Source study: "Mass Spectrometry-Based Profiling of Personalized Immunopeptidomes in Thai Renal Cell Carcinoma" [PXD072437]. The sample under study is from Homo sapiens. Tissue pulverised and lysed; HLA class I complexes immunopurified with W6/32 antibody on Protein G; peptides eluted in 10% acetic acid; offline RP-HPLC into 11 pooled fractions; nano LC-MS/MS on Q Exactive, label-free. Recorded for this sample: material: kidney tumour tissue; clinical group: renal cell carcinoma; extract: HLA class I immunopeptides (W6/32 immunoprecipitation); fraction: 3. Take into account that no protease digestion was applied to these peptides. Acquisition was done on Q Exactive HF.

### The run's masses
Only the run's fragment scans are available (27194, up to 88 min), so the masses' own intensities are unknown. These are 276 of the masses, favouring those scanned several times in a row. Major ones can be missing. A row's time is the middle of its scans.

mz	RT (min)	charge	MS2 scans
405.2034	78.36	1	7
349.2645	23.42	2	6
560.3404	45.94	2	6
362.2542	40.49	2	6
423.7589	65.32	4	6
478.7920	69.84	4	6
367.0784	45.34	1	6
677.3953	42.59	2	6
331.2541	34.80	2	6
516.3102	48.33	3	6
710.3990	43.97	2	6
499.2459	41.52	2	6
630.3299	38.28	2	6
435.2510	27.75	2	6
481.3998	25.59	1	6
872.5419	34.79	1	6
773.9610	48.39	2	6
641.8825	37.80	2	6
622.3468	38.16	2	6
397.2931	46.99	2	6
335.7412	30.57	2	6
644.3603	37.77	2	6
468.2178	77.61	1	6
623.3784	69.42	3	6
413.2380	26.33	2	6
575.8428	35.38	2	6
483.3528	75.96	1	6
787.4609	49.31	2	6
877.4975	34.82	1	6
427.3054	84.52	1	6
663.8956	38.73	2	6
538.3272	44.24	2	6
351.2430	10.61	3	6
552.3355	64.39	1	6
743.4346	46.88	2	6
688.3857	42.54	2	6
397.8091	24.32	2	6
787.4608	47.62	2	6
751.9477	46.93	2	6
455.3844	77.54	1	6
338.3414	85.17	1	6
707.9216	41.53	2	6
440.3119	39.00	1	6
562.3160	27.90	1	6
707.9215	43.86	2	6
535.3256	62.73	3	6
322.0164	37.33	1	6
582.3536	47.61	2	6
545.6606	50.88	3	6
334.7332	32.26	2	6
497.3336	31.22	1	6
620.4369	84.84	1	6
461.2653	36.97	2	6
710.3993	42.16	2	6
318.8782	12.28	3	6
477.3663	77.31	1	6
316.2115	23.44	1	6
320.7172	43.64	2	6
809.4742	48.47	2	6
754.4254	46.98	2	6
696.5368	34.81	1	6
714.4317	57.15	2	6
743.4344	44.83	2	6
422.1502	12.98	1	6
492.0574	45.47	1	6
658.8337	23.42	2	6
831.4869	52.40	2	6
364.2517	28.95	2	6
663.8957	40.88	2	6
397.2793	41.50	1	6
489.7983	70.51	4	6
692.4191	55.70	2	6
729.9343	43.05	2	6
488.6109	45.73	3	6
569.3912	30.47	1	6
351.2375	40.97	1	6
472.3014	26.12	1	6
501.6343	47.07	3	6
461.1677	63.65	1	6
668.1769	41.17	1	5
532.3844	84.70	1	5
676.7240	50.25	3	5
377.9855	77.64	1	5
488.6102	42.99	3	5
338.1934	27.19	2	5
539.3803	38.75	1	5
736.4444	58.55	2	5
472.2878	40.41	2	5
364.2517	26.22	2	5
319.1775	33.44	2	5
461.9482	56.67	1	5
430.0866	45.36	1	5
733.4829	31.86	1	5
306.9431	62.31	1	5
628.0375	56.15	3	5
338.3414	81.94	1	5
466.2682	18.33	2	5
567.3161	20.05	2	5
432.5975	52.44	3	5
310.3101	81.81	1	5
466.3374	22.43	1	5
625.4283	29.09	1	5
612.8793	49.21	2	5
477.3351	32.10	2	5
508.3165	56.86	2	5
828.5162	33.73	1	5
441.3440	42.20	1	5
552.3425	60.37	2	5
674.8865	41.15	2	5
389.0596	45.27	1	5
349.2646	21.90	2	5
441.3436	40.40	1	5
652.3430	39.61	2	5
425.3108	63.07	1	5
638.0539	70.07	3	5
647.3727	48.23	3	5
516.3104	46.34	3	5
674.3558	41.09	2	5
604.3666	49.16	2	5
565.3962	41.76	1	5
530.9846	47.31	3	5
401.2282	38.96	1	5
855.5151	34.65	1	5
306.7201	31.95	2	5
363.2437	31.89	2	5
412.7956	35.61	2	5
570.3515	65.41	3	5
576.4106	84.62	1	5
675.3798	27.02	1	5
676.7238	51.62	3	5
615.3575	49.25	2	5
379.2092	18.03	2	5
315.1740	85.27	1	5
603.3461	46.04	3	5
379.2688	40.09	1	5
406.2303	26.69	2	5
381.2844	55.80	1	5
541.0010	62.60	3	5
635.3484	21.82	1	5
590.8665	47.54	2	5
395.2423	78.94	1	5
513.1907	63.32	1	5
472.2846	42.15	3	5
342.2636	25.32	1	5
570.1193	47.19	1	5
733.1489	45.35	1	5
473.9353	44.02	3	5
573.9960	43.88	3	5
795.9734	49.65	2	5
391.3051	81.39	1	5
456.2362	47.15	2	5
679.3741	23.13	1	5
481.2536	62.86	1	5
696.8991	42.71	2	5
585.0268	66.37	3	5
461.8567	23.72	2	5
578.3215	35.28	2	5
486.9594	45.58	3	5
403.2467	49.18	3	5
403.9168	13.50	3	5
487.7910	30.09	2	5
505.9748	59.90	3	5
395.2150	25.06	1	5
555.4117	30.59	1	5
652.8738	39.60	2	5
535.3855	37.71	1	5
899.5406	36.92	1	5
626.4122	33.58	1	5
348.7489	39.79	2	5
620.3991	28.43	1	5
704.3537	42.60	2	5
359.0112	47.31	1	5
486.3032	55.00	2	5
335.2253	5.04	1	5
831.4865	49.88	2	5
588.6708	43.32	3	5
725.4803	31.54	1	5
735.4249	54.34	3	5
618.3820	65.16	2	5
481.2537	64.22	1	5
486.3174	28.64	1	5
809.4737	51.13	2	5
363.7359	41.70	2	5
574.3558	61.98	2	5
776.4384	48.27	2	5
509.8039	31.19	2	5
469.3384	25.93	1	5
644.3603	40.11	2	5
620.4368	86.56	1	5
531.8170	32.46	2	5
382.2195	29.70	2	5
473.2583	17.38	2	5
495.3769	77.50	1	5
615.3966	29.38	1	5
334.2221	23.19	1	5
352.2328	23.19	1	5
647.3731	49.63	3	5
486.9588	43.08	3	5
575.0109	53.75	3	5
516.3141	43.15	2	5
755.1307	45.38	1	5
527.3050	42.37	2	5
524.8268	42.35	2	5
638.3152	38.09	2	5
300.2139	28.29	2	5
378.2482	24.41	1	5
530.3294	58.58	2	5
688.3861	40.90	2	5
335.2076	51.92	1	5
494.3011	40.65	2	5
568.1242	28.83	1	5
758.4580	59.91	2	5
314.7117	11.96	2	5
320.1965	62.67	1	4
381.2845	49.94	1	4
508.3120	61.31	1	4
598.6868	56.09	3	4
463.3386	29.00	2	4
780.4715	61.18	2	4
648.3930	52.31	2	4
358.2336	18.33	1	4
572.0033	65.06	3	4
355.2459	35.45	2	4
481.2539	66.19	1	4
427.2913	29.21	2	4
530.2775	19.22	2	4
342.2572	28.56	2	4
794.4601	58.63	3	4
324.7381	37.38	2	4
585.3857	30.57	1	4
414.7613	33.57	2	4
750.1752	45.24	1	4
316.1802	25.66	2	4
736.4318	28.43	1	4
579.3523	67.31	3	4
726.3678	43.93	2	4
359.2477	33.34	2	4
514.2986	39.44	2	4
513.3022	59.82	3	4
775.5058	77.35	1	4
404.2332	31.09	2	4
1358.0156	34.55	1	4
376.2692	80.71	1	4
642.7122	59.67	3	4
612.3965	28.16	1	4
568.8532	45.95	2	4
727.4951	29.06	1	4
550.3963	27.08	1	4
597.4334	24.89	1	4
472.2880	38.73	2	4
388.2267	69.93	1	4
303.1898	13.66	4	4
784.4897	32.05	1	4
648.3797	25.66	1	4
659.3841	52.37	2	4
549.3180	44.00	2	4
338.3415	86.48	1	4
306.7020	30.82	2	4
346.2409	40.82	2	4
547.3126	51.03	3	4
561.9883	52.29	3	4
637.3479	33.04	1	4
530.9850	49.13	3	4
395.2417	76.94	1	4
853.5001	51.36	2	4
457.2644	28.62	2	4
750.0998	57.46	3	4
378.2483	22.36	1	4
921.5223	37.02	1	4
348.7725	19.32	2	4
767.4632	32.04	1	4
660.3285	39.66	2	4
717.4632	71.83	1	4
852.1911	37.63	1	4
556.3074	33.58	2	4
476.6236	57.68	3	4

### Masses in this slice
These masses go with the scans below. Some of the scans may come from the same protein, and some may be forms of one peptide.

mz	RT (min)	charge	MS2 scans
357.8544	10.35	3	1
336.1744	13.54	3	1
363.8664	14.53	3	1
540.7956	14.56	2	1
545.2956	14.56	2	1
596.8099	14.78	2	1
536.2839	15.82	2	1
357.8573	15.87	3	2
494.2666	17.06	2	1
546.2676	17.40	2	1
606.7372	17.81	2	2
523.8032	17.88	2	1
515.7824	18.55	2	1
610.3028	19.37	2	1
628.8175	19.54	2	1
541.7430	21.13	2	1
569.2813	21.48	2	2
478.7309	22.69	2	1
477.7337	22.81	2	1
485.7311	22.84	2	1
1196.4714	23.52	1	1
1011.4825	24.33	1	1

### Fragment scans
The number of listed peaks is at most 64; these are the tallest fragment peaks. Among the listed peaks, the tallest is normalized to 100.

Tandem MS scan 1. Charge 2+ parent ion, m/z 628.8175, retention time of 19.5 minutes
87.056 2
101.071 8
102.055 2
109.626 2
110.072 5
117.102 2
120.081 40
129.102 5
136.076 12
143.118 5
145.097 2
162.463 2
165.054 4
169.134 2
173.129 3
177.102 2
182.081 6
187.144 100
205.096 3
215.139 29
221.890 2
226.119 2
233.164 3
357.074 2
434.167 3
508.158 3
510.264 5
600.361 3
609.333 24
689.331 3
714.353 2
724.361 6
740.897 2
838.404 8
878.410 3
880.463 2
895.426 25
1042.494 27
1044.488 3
Peak labels: immonium N = 87.056; immonium F = 120.081; immonium Y = 136.076; internal-FG-CO = 177.102; y1+ = 182.081; a2+ = 187.144; internal-FG = 205.096; b2+ = 215.139; internal-FGND = 434.167; y4+ = 510.264; y5+ = 609.333; y6+ = 724.361; y7+ = 838.404; y8+ = 895.426; y9+ = 1042.494
Matches:
* TLFGNDVRTAY	0.99

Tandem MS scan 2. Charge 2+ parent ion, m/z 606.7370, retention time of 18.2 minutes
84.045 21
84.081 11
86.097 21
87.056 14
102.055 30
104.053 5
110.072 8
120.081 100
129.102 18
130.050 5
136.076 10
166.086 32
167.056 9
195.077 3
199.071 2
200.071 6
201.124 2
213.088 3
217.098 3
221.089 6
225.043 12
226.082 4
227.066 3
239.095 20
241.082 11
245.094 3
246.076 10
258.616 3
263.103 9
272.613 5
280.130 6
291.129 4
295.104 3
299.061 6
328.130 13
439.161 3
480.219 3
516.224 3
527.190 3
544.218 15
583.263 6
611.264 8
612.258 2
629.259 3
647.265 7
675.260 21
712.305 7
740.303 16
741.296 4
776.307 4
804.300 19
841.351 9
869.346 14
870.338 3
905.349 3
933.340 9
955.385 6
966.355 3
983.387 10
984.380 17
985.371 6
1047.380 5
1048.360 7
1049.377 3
Peak labels: a1+ = 84.045; immonium N = 87.056; immonium E = 102.055; immonium M = 104.053; immonium F = 120.081; y1+ = 166.086; b2-CH4SO+ = 195.077; y2-NH3+ = 263.103; b4++ = 272.613; y2+ = 280.130; b4-CH4SO+ = 480.219; a4+ = 516.224; b4-NH3+ = 527.190; b4+ = 544.218; b5-CH4SO+ = 611.264; a5+ = 647.265; b5+ = 675.260; b6-CH4SO+ = 740.303; a6+ = 776.307; b6+ = 804.300; b7-CH4SO+ = 869.346; a7+ = 905.349; b7+ = 933.340; b8-CH4SO+ = 983.387; b8+ = 1047.380
Matches:
* [Gln->pyro-Glu]-QM[Oxidation]REMEENF	0.98

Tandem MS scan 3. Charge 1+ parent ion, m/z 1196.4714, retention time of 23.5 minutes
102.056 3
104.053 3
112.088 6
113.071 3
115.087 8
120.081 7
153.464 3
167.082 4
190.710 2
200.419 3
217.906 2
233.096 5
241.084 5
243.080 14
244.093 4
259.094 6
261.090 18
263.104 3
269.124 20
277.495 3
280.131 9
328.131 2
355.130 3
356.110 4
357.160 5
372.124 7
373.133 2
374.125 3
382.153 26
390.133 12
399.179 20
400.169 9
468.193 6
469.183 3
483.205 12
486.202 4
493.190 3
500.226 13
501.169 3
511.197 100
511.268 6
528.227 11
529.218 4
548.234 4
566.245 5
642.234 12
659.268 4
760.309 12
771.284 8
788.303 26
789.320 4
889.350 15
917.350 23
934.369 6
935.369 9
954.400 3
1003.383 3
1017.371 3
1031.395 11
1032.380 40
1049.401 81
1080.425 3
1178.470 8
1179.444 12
Against scan 2, the neutral mass is about 16.00 Da lighter. Recurring here: that scan's y2+. Moved by the same mass: that scan's b4+ to 528.227, b5+ to 659.268, b6+ to 788.303, b7+ to 917.350, b8+ to 1031.395.
Peak labels: immonium E = 102.056; immonium M = 104.053; immonium R-NH3 = 112.088; immonium F = 120.081; b2+ = 243.080; y2+ = 280.131; internal-EME-H2O = 372.124; internal-EEN = 373.133; internal-EME = 390.133; b3+ = 399.179; a4+ = 500.226; b4-NH3+ = 511.197; b4+ = 528.227; internal-MREM = 548.234; b5-NH3+ = 642.234; b5+ = 659.268; a6+ = 760.309; b6-NH3+ = 771.284; b6+ = 788.303; a7+ = 889.350; b7+ = 917.350; y7+ = 954.400; b8+ = 1031.395; parent-H2O+ = 1178.470; parent-NH3+ = 1179.444
Matches:
* [Gln->pyro-Glu]-QMREMEENF	0.99

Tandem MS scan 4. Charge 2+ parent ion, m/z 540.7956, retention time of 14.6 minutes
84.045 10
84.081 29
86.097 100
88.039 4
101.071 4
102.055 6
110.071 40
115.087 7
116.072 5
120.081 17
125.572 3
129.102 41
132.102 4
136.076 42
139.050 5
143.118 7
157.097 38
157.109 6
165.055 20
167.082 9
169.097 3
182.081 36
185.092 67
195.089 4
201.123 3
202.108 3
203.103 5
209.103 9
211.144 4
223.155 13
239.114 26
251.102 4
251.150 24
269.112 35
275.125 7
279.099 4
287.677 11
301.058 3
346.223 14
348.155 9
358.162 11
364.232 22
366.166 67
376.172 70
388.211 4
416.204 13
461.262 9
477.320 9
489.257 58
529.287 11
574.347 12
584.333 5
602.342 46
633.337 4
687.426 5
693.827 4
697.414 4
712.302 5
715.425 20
Peak labels: immonium L/I = 86.097; immonium H = 110.071; immonium Y = 136.076; internal-PS-CO = 157.097; internal-PS-H2O = 167.082; y1+ = 182.081; internal-PS = 185.092; internal-IP = 211.144; internal-HI-CO = 223.155; b2+ = 239.114; y2-H2O+ = 251.102; internal-HI = 251.150; y2+ = 269.112; internal-HH = 275.125; y3-H2O+ = 348.155; b3-H2O+ = 358.162; internal-HII = 364.232; y3+ = 366.166; b3+ = 376.172; internal-HHI = 388.211; a4+ = 461.262; internal-HIII = 477.320; b4+ = 489.257; a5+ = 574.347; b5-H2O+ = 584.333; b5+ = 602.342; a6+ = 687.426; b6-H2O+ = 697.414; b6+ = 715.425
Matches:
* THHIIIPSY	0.99

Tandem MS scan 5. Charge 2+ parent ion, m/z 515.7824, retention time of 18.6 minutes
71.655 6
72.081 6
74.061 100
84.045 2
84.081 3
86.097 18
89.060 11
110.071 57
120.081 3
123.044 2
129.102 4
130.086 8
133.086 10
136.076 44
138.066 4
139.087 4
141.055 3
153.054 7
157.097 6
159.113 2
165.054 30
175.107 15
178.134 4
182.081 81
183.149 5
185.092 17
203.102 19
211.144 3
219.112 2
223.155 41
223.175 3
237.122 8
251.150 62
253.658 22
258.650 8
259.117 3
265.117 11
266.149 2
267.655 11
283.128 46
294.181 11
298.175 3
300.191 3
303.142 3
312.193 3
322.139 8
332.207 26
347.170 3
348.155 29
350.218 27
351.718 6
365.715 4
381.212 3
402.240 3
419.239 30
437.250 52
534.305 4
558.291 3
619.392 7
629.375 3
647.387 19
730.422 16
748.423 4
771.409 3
Peak labels: immonium V = 72.081; immonium T = 74.061; immonium L/I = 86.097; immonium H = 110.071; immonium Y = 136.076; internal-SP-CO = 157.097; internal-TT-CO = 175.107; y1+ = 182.081; internal-PL-CO = 183.149; internal-SP = 185.092; internal-TT = 203.102; internal-PL = 211.144; a2+ = 223.155; b2+ = 251.150; b5-H2O++ = 258.650; y2-H2O+ = 265.117; b5++ = 267.655; y2+ = 283.128; internal-PLT-H2O = 294.181; internal-SPL = 298.175; internal-LVS = 300.191; internal-PLT = 312.193; b3-H2O+ = 332.207; b3+ = 350.218; b7-H2O++ = 365.715; b4-H2O+ = 419.239; b4+ = 437.250; b5+ = 534.305; a6+ = 619.392; b6-H2O+ = 629.375; b6+ = 647.387; b7-H2O+ = 730.422
Matches:
* HLVSPLTTY	0.99

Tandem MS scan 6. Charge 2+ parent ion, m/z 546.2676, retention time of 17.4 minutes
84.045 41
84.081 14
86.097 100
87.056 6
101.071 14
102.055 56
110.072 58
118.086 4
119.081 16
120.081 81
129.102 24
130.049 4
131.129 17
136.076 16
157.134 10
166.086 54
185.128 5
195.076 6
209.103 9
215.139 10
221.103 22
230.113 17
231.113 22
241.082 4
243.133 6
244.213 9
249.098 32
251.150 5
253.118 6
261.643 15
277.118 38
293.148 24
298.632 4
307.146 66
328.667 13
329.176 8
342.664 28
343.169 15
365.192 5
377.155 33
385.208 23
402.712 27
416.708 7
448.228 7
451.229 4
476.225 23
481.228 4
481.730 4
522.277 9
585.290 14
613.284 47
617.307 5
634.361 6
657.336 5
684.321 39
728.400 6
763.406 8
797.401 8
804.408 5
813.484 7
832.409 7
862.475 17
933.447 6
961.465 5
Peak labels: a1+ = 84.045; immonium L/I = 86.097; immonium Q = 101.071; immonium E = 102.055; immonium H = 110.072; immonium F = 120.081; internal-AI-CO = 157.134; y1+ = 166.086; internal-AI = 185.128; internal-HA = 209.103; internal-IE-CO = 215.139; a2+ = 221.103; internal-IE = 243.133; b2+ = 249.098; y2-H2O+ = 277.118; b5-NH3++ = 298.632; b5++ = 307.146; b6++ = 342.664; internal-HQV = 365.192; b3+ = 377.155; a4+ = 448.228; internal-HAIE = 451.229; b4+ = 476.225; a5+ = 585.290; b5+ = 613.284; b6+ = 684.321; b7+ = 797.401
Matches:
* [Gln->pyro-Glu]-QHQVHAIEF	0.99

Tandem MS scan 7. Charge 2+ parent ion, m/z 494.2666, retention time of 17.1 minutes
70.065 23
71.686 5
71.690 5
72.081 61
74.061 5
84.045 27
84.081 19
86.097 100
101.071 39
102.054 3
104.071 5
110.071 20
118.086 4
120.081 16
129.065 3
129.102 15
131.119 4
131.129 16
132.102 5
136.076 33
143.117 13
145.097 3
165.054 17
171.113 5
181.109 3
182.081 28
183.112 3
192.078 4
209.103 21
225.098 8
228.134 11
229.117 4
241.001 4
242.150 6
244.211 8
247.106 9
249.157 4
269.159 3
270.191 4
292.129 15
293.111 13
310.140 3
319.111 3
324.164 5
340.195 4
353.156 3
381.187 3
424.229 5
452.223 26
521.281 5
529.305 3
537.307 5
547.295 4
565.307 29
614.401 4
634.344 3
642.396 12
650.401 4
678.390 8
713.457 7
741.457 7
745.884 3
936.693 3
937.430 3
Peak labels: immonium V = 72.081; immonium Q-NH3 = 84.045; immonium L/I = 86.097; immonium Q = 101.071; immonium H = 110.071; immonium Y = 136.076; a2+ = 181.109; y1+ = 182.081; b2+ = 209.103; internal-HS = 225.098; internal-LQ = 242.150; y2-H2O+ = 292.129; y2-NH3+ = 293.111; y2+ = 310.140; b4+ = 353.156; internal-HSGV = 381.187; a5+ = 424.229; b5+ = 452.223; b6-H2O+ = 547.295; b6+ = 565.307; a7+ = 650.401; b7+ = 678.390
Matches:
* AHSGVLLQY	0.99

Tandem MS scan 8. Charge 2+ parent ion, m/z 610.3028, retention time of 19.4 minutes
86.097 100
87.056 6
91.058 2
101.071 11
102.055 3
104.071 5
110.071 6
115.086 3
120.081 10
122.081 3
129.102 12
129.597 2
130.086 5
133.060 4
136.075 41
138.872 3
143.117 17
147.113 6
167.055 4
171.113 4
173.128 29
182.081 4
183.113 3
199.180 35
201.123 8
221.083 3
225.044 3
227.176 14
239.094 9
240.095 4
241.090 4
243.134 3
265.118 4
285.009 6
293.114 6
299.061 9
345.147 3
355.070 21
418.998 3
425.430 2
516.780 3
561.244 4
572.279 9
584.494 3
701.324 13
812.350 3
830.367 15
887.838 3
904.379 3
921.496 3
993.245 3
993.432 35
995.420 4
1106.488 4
Peak labels: immonium L/I = 86.097; immonium E = 102.055; immonium Y = 136.075; y1+ = 182.081; a2+ = 199.180; b2+ = 227.176; internal-YE-CO = 265.118; internal-YE = 293.114; y2+ = 345.147; y4+ = 572.279; y5+ = 701.324; y6-H2O+ = 812.350; y6+ = 830.367; y7+ = 993.432
Matches:
* LLYEEARYY	0.99

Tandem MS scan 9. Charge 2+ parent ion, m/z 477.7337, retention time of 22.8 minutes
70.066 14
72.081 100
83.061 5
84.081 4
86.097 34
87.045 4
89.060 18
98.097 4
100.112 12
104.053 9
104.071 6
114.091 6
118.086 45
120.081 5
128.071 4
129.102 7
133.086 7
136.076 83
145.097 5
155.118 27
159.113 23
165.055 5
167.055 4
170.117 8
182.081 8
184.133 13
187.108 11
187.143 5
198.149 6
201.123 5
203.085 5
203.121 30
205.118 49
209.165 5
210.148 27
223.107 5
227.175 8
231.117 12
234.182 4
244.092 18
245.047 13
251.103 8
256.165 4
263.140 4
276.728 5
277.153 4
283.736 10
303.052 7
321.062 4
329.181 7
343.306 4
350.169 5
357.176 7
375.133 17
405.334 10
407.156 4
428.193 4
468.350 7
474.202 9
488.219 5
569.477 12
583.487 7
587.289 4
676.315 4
Peak labels: immonium V = 72.081; immonium L/I = 86.097; immonium M = 104.053; y1+ = 118.086; immonium Y = 136.076; y2-H2O+ = 187.108; internal-MA = 203.085; a2+ = 203.121; y2+ = 205.118; internal-YS-CO = 223.107; b2+ = 231.117; internal-AGD = 244.092; internal-YS = 251.103; internal-IY = 277.153; y3-H2O+ = 350.169; internal-AGDI = 357.176; internal-MAGD = 375.133; b5+ = 474.202; b6+ = 587.289
Matches:
* VMAGDIYSV	0.98

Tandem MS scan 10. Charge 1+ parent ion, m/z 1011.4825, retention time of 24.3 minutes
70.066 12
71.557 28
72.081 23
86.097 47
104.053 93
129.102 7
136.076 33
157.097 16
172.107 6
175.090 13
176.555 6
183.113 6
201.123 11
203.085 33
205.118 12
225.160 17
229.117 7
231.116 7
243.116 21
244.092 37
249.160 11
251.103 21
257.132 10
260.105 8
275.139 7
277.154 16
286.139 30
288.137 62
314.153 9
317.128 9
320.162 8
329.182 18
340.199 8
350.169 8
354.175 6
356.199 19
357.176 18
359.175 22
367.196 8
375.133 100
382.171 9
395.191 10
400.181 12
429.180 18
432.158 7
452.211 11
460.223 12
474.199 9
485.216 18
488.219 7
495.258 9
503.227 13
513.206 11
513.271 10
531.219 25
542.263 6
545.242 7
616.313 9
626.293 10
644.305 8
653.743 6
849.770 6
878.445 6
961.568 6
Compared with scan 9, the neutral mass is about 57.02 Da heavier. Shared peaks include that scan's y2+. Shifted by that mass: that scan's b2+ to 288.137 (b3+ here), b5+ to 531.219 (b6+ here), b6+ to 644.305 (b7+ here).
Peak labels: immonium V = 72.081; immonium L/I = 86.097; immonium M = 104.053; a2+ = 129.102; immonium Y = 136.076; b2+ = 157.097; y2+ = 205.118; internal-AGD = 244.092; internal-MAG = 260.105; internal-GDI = 286.139; b3+ = 288.137; y3-H2O+ = 350.169; internal-AGDI = 357.176; b4+ = 359.175; internal-MAGD = 375.133; a6+ = 503.227; b6+ = 531.219; a7+ = 616.313; b7-H2O+ = 626.293; b7+ = 644.305
Matches:
* GVMAGDIYSV	0.99

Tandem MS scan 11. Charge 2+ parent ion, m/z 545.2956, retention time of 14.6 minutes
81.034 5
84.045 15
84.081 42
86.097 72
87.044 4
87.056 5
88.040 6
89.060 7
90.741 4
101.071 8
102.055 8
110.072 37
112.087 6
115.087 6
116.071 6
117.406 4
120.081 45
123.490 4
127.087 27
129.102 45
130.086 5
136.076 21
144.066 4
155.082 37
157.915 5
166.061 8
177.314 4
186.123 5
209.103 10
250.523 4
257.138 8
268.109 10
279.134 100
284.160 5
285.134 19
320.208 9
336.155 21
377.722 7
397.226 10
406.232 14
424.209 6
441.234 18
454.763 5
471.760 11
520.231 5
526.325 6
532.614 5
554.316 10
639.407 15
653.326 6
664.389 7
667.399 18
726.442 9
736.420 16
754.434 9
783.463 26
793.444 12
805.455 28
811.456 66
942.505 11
Peak labels: immonium L/I = 86.097; immonium H = 110.072; immonium R-NH3 = 112.087; immonium F = 120.081; internal-GP-CO = 127.087; immonium Y = 136.076; internal-GP = 155.082; a2+ = 257.138; y2+ = 279.134; b2+ = 285.134; y3+ = 336.155; b6++ = 377.722; b7-H2O++ = 397.226; b7++ = 406.232; b3-NH3+ = 424.209; b3+ = 441.234; y8++ = 471.760; a4+ = 526.325; b4+ = 554.316; a5+ = 639.407; b5+ = 667.399; a6+ = 726.442; b6-H2O+ = 736.420; b6+ = 754.434; a7+ = 783.463; b7-H2O+ = 793.444; y7+ = 805.455; b7+ = 811.456; y8+ = 942.505
Matches:
* FHRLLSGPY	0.99

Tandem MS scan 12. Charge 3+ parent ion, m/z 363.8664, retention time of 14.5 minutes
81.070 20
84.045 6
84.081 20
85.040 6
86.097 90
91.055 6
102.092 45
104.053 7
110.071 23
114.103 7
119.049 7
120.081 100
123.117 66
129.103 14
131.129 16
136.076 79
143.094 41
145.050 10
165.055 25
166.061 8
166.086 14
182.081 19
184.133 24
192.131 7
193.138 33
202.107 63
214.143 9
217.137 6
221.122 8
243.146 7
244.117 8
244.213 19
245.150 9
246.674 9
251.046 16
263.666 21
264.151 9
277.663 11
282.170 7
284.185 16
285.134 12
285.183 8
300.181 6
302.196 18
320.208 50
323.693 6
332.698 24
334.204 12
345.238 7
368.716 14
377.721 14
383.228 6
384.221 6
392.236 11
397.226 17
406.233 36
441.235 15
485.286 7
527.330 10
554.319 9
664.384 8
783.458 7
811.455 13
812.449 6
The same neutral mass as scan 11, at another charge and at about the same time. The peaks in common include scan 11's b2+, b3+, b4+, b6++, b7+ and b7++.
Peak labels: immonium L/I = 86.097; immonium H = 110.071; immonium F = 120.081; immonium Y = 136.076; y1+ = 182.081; b3++ = 221.122; b4++ = 277.663; b2+ = 285.134; b5++ = 334.204; b6-H2O++ = 368.716; b6++ = 377.721; b7-H2O++ = 397.226; b7++ = 406.233; b3+ = 441.235; b4+ = 554.319; a7+ = 783.458; b7+ = 811.455
Matches:
* FHRLLSGPY	0.99

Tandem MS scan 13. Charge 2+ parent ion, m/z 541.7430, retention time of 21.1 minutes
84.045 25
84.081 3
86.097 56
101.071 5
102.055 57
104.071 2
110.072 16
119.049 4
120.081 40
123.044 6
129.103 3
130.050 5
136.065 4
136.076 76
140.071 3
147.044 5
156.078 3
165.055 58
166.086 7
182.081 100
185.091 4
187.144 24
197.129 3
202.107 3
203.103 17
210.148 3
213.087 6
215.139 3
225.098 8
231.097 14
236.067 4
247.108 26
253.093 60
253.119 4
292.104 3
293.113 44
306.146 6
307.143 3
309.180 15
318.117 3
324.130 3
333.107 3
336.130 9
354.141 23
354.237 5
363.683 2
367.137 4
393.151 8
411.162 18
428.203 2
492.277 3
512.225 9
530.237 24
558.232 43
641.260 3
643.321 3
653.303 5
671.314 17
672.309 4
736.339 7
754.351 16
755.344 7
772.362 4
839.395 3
Peak labels: immonium E-H2O = 84.045; immonium L/I = 86.097; immonium E = 102.055; immonium H = 110.072; immonium F = 120.081; immonium Y = 136.076; y1+ = 182.081; internal-LT-CO = 187.144; internal-LT-H2O = 197.129; internal-TE-CO = 203.103; internal-TE-H2O = 213.087; internal-LT = 215.139; a2+ = 225.098; internal-TE = 231.097; b2+ = 253.093; y2-H2O+ = 293.113; internal-TGF = 306.146; b3-H2O+ = 336.130; b3+ = 354.141; b4-H2O+ = 393.151; b4+ = 411.162; a5+ = 530.237; b5+ = 558.232; a6+ = 643.321; b6-H2O+ = 653.303; b6+ = 671.314; b7-H2O+ = 754.351; b7+ = 772.362
Matches:
* DHTGFLTEY	0.99

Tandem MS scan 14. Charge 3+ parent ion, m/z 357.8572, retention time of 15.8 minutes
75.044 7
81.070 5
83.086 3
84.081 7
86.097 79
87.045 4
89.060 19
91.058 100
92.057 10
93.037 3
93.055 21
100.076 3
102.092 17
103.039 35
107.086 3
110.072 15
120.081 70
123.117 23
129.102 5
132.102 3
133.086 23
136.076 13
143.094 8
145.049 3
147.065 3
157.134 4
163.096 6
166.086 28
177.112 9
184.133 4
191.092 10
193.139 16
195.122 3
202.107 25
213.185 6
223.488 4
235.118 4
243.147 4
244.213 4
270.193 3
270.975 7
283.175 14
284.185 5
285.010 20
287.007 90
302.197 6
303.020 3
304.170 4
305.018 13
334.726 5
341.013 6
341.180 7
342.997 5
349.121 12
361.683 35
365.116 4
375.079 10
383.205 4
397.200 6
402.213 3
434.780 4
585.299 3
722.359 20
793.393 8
Peak labels: immonium L/I = 86.097; immonium H = 110.072; immonium F = 120.081; y1+ = 166.086; b3-H2O++ = 195.122; b5++ = 304.170; b6++ = 361.683; b7++ = 397.200; b6+ = 722.359; b7+ = 793.393
Matches:
* HLRAEDALF	0.90

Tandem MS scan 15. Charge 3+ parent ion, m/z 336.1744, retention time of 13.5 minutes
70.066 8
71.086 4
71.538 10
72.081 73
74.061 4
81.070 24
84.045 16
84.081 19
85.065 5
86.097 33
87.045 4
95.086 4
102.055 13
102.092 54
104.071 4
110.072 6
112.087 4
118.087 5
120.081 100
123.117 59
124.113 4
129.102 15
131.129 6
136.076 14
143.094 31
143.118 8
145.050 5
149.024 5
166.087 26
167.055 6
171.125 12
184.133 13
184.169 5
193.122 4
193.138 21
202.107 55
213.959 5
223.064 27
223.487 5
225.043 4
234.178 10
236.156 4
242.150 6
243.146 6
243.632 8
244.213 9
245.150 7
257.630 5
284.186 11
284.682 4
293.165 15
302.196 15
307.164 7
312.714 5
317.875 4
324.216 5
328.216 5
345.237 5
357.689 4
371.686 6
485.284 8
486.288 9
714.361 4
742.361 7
Peak labels: immonium V = 72.081; immonium E-H2O = 84.045; immonium E = 102.055; immonium H = 110.072; immonium R-NH3 = 112.087; immonium F = 120.081; immonium Y = 136.076; y1+ = 166.087; b4++ = 257.630; b5++ = 307.164; b6++ = 371.686; b6+ = 742.361
Matches:
* GHRYVEVF	0.85

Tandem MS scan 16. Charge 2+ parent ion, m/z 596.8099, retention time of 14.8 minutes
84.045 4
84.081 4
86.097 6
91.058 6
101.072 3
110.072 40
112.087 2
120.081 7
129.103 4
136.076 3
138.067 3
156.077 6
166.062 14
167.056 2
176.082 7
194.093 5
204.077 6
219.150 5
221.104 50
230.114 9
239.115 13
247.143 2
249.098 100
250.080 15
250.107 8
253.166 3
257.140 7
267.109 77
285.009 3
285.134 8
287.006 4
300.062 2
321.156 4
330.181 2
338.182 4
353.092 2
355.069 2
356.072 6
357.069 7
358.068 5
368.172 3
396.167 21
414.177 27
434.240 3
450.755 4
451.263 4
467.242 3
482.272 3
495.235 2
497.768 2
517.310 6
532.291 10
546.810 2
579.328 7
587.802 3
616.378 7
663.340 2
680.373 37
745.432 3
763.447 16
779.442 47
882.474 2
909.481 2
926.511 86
Peak labels: immonium E-H2O = 84.045; immonium L/I = 86.097; immonium Q = 101.072; immonium H = 110.072; immonium R-NH3 = 112.087; immonium F = 120.081; immonium Y = 136.076; internal-FV-CO = 219.150; internal-TQ = 230.114; a2+ = 239.115; internal-FV = 247.143; b2-H2O+ = 249.098; internal-HF-CO = 257.140; b2+ = 267.109; internal-HF = 285.134; y2-NH3+ = 321.156; y2+ = 338.182; b3-H2O+ = 396.167; b3+ = 414.177; y3-NH3+ = 434.240; y3+ = 451.263; b4-H2O+ = 495.235; y8++ = 532.291; y4+ = 579.328; parent-H2O++ = 587.802; y5-NH3+ = 663.340; y5+ = 680.373; y6+ = 779.442; y7-NH3+ = 909.481; y7+ = 926.511
Matches:
* EHFVTQLRY	0.99

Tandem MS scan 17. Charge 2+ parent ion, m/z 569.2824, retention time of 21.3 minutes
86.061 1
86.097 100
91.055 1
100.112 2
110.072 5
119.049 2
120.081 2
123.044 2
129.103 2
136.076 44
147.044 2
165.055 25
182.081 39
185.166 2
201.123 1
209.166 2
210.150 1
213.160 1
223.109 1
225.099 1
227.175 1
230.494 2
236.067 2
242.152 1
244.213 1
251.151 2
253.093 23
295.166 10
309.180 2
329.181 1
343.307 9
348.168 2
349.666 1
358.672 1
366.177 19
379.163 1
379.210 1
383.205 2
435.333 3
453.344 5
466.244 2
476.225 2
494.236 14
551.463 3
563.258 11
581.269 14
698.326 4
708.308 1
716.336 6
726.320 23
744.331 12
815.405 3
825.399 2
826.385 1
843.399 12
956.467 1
Peak labels: immonium L/I = 86.097; immonium H = 110.072; immonium Y = 136.076; y1+ = 182.081; internal-VI-CO = 185.166; internal-VI = 213.160; a2+ = 225.099; internal-LQ = 242.152; internal-HL = 251.151; b2+ = 253.093; y2+ = 295.166; internal-LQS = 329.181; b3-H2O+ = 348.168; b3+ = 366.177; internal-QSY = 379.163; internal-HLQ = 379.210; a4+ = 466.244; b4-H2O+ = 476.225; b4+ = 494.236; b5-H2O+ = 563.258; b5+ = 581.269; a6+ = 716.336; b6-H2O+ = 726.320; b6+ = 744.331; a7+ = 815.405; b7+ = 843.399
Matches:
* DHLQSYVIY	0.99

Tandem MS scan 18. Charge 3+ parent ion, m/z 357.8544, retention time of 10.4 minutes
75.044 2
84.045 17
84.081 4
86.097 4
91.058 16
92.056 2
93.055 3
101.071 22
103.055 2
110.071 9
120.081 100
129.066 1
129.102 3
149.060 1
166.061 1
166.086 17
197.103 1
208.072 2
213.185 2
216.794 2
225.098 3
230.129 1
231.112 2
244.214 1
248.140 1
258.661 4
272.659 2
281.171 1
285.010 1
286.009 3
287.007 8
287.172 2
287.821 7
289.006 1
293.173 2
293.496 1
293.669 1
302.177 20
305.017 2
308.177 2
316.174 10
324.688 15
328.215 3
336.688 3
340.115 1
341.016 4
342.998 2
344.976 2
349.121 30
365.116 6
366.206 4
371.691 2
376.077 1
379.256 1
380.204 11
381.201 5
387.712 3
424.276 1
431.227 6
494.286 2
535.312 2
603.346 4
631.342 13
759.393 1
Peak labels: immonium Q-NH3 = 84.045; immonium L/I = 86.097; immonium Q = 101.071; immonium H = 110.071; immonium F = 120.081; y1+ = 166.086; a2+ = 197.103; b2+ = 225.098; b5++ = 316.174; b6-NH3++ = 371.691; b6++ = 380.204; b3+ = 381.201; b4+ = 494.286; internal-RLHQ = 535.312; a5+ = 603.346; b5+ = 631.342
Matches:
* SHRLHQFF	0.99

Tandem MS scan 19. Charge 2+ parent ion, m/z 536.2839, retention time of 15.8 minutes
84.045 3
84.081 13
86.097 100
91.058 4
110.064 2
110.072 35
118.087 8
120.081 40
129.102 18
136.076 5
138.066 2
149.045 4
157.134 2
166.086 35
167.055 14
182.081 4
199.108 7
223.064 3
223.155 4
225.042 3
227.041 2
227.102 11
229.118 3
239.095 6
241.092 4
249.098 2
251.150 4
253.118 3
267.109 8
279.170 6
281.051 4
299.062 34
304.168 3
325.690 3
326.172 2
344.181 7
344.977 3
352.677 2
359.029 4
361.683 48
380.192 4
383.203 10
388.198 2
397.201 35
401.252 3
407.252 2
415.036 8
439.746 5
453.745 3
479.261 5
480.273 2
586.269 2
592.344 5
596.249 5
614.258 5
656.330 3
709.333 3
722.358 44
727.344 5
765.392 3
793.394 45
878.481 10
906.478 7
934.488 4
Same neutral mass as scan 14, in a different charge state and at about the same time. Shared peaks include scan 14's b5++, b6+, b6++, b7+, b7++ and y1+.
Peak labels: immonium E-H2O = 84.045; immonium L/I = 86.097; immonium H = 110.072; immonium F = 120.081; y1+ = 166.086; a2+ = 223.155; b2+ = 251.150; y2+ = 279.170; b5++ = 304.168; b6-H2O++ = 352.677; b6++ = 361.683; b7-H2O++ = 388.198; b7++ = 397.201; b3+ = 407.252; b8++ = 453.745; b6+ = 722.358; b7+ = 793.394; a8+ = 878.481; b8+ = 906.478
Matches:
* HLRAEDALF	0.99

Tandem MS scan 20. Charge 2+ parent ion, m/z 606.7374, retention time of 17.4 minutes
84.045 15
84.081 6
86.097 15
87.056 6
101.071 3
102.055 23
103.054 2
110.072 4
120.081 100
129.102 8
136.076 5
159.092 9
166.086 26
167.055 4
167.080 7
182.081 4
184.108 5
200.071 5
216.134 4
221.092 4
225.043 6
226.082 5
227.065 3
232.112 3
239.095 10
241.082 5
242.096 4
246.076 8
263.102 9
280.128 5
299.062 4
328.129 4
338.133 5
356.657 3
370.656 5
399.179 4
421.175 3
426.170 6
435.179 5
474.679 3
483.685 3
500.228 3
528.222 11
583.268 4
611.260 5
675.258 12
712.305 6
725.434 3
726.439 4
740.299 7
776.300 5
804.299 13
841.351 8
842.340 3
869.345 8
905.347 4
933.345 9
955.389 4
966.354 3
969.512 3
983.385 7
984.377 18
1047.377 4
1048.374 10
Same precursor as scan 2. A modification may sit on another residue here, which would move the fragments between the two sites. Shared peaks include scan 2's b5+, b6+, b7+, b8+, y1+ and y2+.
Peak labels: a1+ = 84.045; immonium N = 87.056; immonium Q = 101.071; immonium E = 102.055; immonium F = 120.081; y1+ = 166.086; y2-NH3+ = 263.102; y2+ = 280.128; b5++ = 338.133; b3+ = 399.179; a4+ = 500.228; b4+ = 528.222; b5-CH4SO+ = 611.260; b5+ = 675.258; b6-CH4SO+ = 740.299; a6+ = 776.300; b6+ = 804.299; b7-CH4SO+ = 869.345; a7+ = 905.347; b7+ = 933.345; b8-CH4SO+ = 983.385; b8+ = 1047.377
Matches:
* [Gln->pyro-Glu]-QMREM[Oxidation]EENF	0.99

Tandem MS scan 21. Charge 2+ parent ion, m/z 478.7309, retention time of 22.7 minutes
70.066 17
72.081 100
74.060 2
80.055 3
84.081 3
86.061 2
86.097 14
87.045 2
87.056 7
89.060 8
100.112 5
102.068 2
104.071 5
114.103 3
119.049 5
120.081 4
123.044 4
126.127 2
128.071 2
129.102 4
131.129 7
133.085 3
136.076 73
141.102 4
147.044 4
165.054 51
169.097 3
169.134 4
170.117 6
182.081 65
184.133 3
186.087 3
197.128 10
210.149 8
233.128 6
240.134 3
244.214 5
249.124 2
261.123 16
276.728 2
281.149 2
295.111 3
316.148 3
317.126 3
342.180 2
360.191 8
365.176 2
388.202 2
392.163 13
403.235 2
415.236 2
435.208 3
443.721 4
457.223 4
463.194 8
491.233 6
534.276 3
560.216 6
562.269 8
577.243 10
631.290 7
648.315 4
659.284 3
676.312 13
Peak labels: immonium P = 70.066; immonium V = 72.081; immonium N = 87.056; immonium Y = 136.076; a2+ = 169.134; y1+ = 182.081; internal-AN = 186.087; b2+ = 197.128; internal-PY-CO = 233.128; internal-PY = 261.123; y2+ = 281.149; internal-YM = 295.111; internal-MAN = 317.126; b3-H2O+ = 342.180; b3+ = 360.191; internal-PYM = 392.163; b4+ = 491.233; a5+ = 534.276; b5+ = 562.269; internal-PYMAN = 577.243; a6+ = 648.315; b6-NH3+ = 659.284; b6+ = 676.312
Matches:
* VPYMANVY	0.90

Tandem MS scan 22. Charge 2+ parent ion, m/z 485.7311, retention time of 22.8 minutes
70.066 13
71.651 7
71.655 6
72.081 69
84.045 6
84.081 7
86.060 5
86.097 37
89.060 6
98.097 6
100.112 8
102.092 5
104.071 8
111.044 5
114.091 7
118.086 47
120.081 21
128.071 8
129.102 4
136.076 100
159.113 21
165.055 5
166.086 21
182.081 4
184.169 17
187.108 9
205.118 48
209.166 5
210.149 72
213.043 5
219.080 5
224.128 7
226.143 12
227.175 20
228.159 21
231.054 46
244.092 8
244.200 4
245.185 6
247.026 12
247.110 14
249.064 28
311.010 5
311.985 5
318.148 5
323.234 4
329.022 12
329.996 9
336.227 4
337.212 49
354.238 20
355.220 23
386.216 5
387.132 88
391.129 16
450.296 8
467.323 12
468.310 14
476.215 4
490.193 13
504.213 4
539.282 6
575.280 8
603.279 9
Compared with scan 9, this peptide measures about 15.99 Da heavier. Recurring here: scan 9's y1+ and y2+. Shifted by that mass: scan 9's b2+ to 247.110, b5+ to 490.193, b6+ to 603.279.
Peak labels: immonium V = 72.081; immonium L/I = 86.097; y1+ = 118.086; immonium Y = 136.076; y2-H2O+ = 187.108; y2+ = 205.118; internal-AGD = 244.092; b2+ = 247.110; b3+ = 318.148; internal-M[Oxidation]AGD = 391.129; b5+ = 490.193; b6-CH4SO+ = 539.282; b6+ = 603.279
Matches:
* VM[Oxidation]AGDIYSV	0.99

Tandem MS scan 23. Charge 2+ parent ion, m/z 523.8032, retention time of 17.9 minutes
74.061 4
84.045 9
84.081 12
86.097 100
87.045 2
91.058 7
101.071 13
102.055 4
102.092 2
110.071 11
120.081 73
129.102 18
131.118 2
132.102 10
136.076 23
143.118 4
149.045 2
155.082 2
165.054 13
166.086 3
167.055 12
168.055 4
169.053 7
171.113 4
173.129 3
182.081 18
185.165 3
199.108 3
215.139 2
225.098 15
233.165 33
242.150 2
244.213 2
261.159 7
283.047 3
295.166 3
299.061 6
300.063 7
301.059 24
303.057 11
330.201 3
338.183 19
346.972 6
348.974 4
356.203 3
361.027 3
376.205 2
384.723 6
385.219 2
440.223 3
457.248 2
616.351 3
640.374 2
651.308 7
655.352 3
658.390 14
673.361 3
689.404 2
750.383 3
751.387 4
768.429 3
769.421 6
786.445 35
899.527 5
Peak labels: immonium T = 74.061; immonium Q-NH3 = 84.045; immonium L/I = 86.097; immonium Q = 101.071; immonium F = 120.081; y1+ = 132.102; internal-TP-CO = 171.113; internal-TP = 199.108; y2-H2O+ = 215.139; a2+ = 233.165; internal-LQ = 242.150; b2+ = 261.159; y3+ = 330.201; internal-QAR = 356.203; y7-H2O++ = 384.723; internal-QART = 457.248; b5+ = 616.351; y6-H2O+ = 640.374; y6+ = 658.390; y7-H2O+ = 768.429; y7-NH3+ = 769.421; y7+ = 786.445; y8+ = 899.527
Matches:
* FLQARTPTL	0.99

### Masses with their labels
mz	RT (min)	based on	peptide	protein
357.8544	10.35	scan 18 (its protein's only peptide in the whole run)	SHRLHQFF	SPTAN1 (rests on one peptide)
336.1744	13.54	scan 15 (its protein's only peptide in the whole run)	GHRYVEVF	HNRNPH1 (or a close relative) (rests on one peptide)
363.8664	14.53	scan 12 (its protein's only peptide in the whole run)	FHRLLSGPY	HSPG2 (rests on one peptide)
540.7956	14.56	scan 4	THHIIIPSY	SMARCC2
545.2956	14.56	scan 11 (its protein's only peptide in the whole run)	FHRLLSGPY	HSPG2 (rests on one peptide)
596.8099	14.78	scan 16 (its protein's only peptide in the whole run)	EHFVTQLRY	PLAAT4 (rests on one peptide)
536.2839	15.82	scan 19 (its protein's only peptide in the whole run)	HLRAEDALF	GABARAP (rests on one peptide)
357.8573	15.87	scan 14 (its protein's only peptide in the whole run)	HLRAEDALF	GABARAP (rests on one peptide)
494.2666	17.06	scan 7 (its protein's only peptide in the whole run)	AHSGVLLQY	CS (rests on one peptide)
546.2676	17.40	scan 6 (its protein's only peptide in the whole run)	[Gln->pyro-Glu]-QHQVHAIEF	TRIM23 (rests on one peptide)
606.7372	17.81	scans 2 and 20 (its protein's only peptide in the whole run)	[Gln->pyro-Glu]-QMREM[Oxidation]EENF	VIM (rests on one peptide)
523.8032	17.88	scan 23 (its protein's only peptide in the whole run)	FLQARTPTL	NES (rests on one peptide)
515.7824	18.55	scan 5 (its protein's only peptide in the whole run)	HLVSPLTTY	CLPTM1L (rests on one peptide)
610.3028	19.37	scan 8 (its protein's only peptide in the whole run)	LLYEEARYY	KCTD15 (rests on one peptide)
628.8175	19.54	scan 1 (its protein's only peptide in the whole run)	TLFGNDVRTAY	CELSR1 (rests on one peptide)
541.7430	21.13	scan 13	DHTGFLTEY	MAPK1 (or a close relative)
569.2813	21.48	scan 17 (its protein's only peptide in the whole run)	DHLQSYVIY	EXOC1 (rests on one peptide)
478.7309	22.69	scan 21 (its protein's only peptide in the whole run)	VPYMANVY	PLOD2 (rests on one peptide)
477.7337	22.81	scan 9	VMAGDIYSV	PLIN2
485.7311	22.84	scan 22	VM[Oxidation]AGDIYSV	PLIN2
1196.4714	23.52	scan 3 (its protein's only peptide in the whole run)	[Gln->pyro-Glu]-QMREMEENF	VIM (rests on one peptide)
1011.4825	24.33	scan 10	GVMAGDIYSV	PLIN2

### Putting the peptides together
- Scans 9, 10 and 22: 2 peptides of Perilipin-2 (PLIN2, Q99541). These scans cover residues 347-356 of its 437 residues.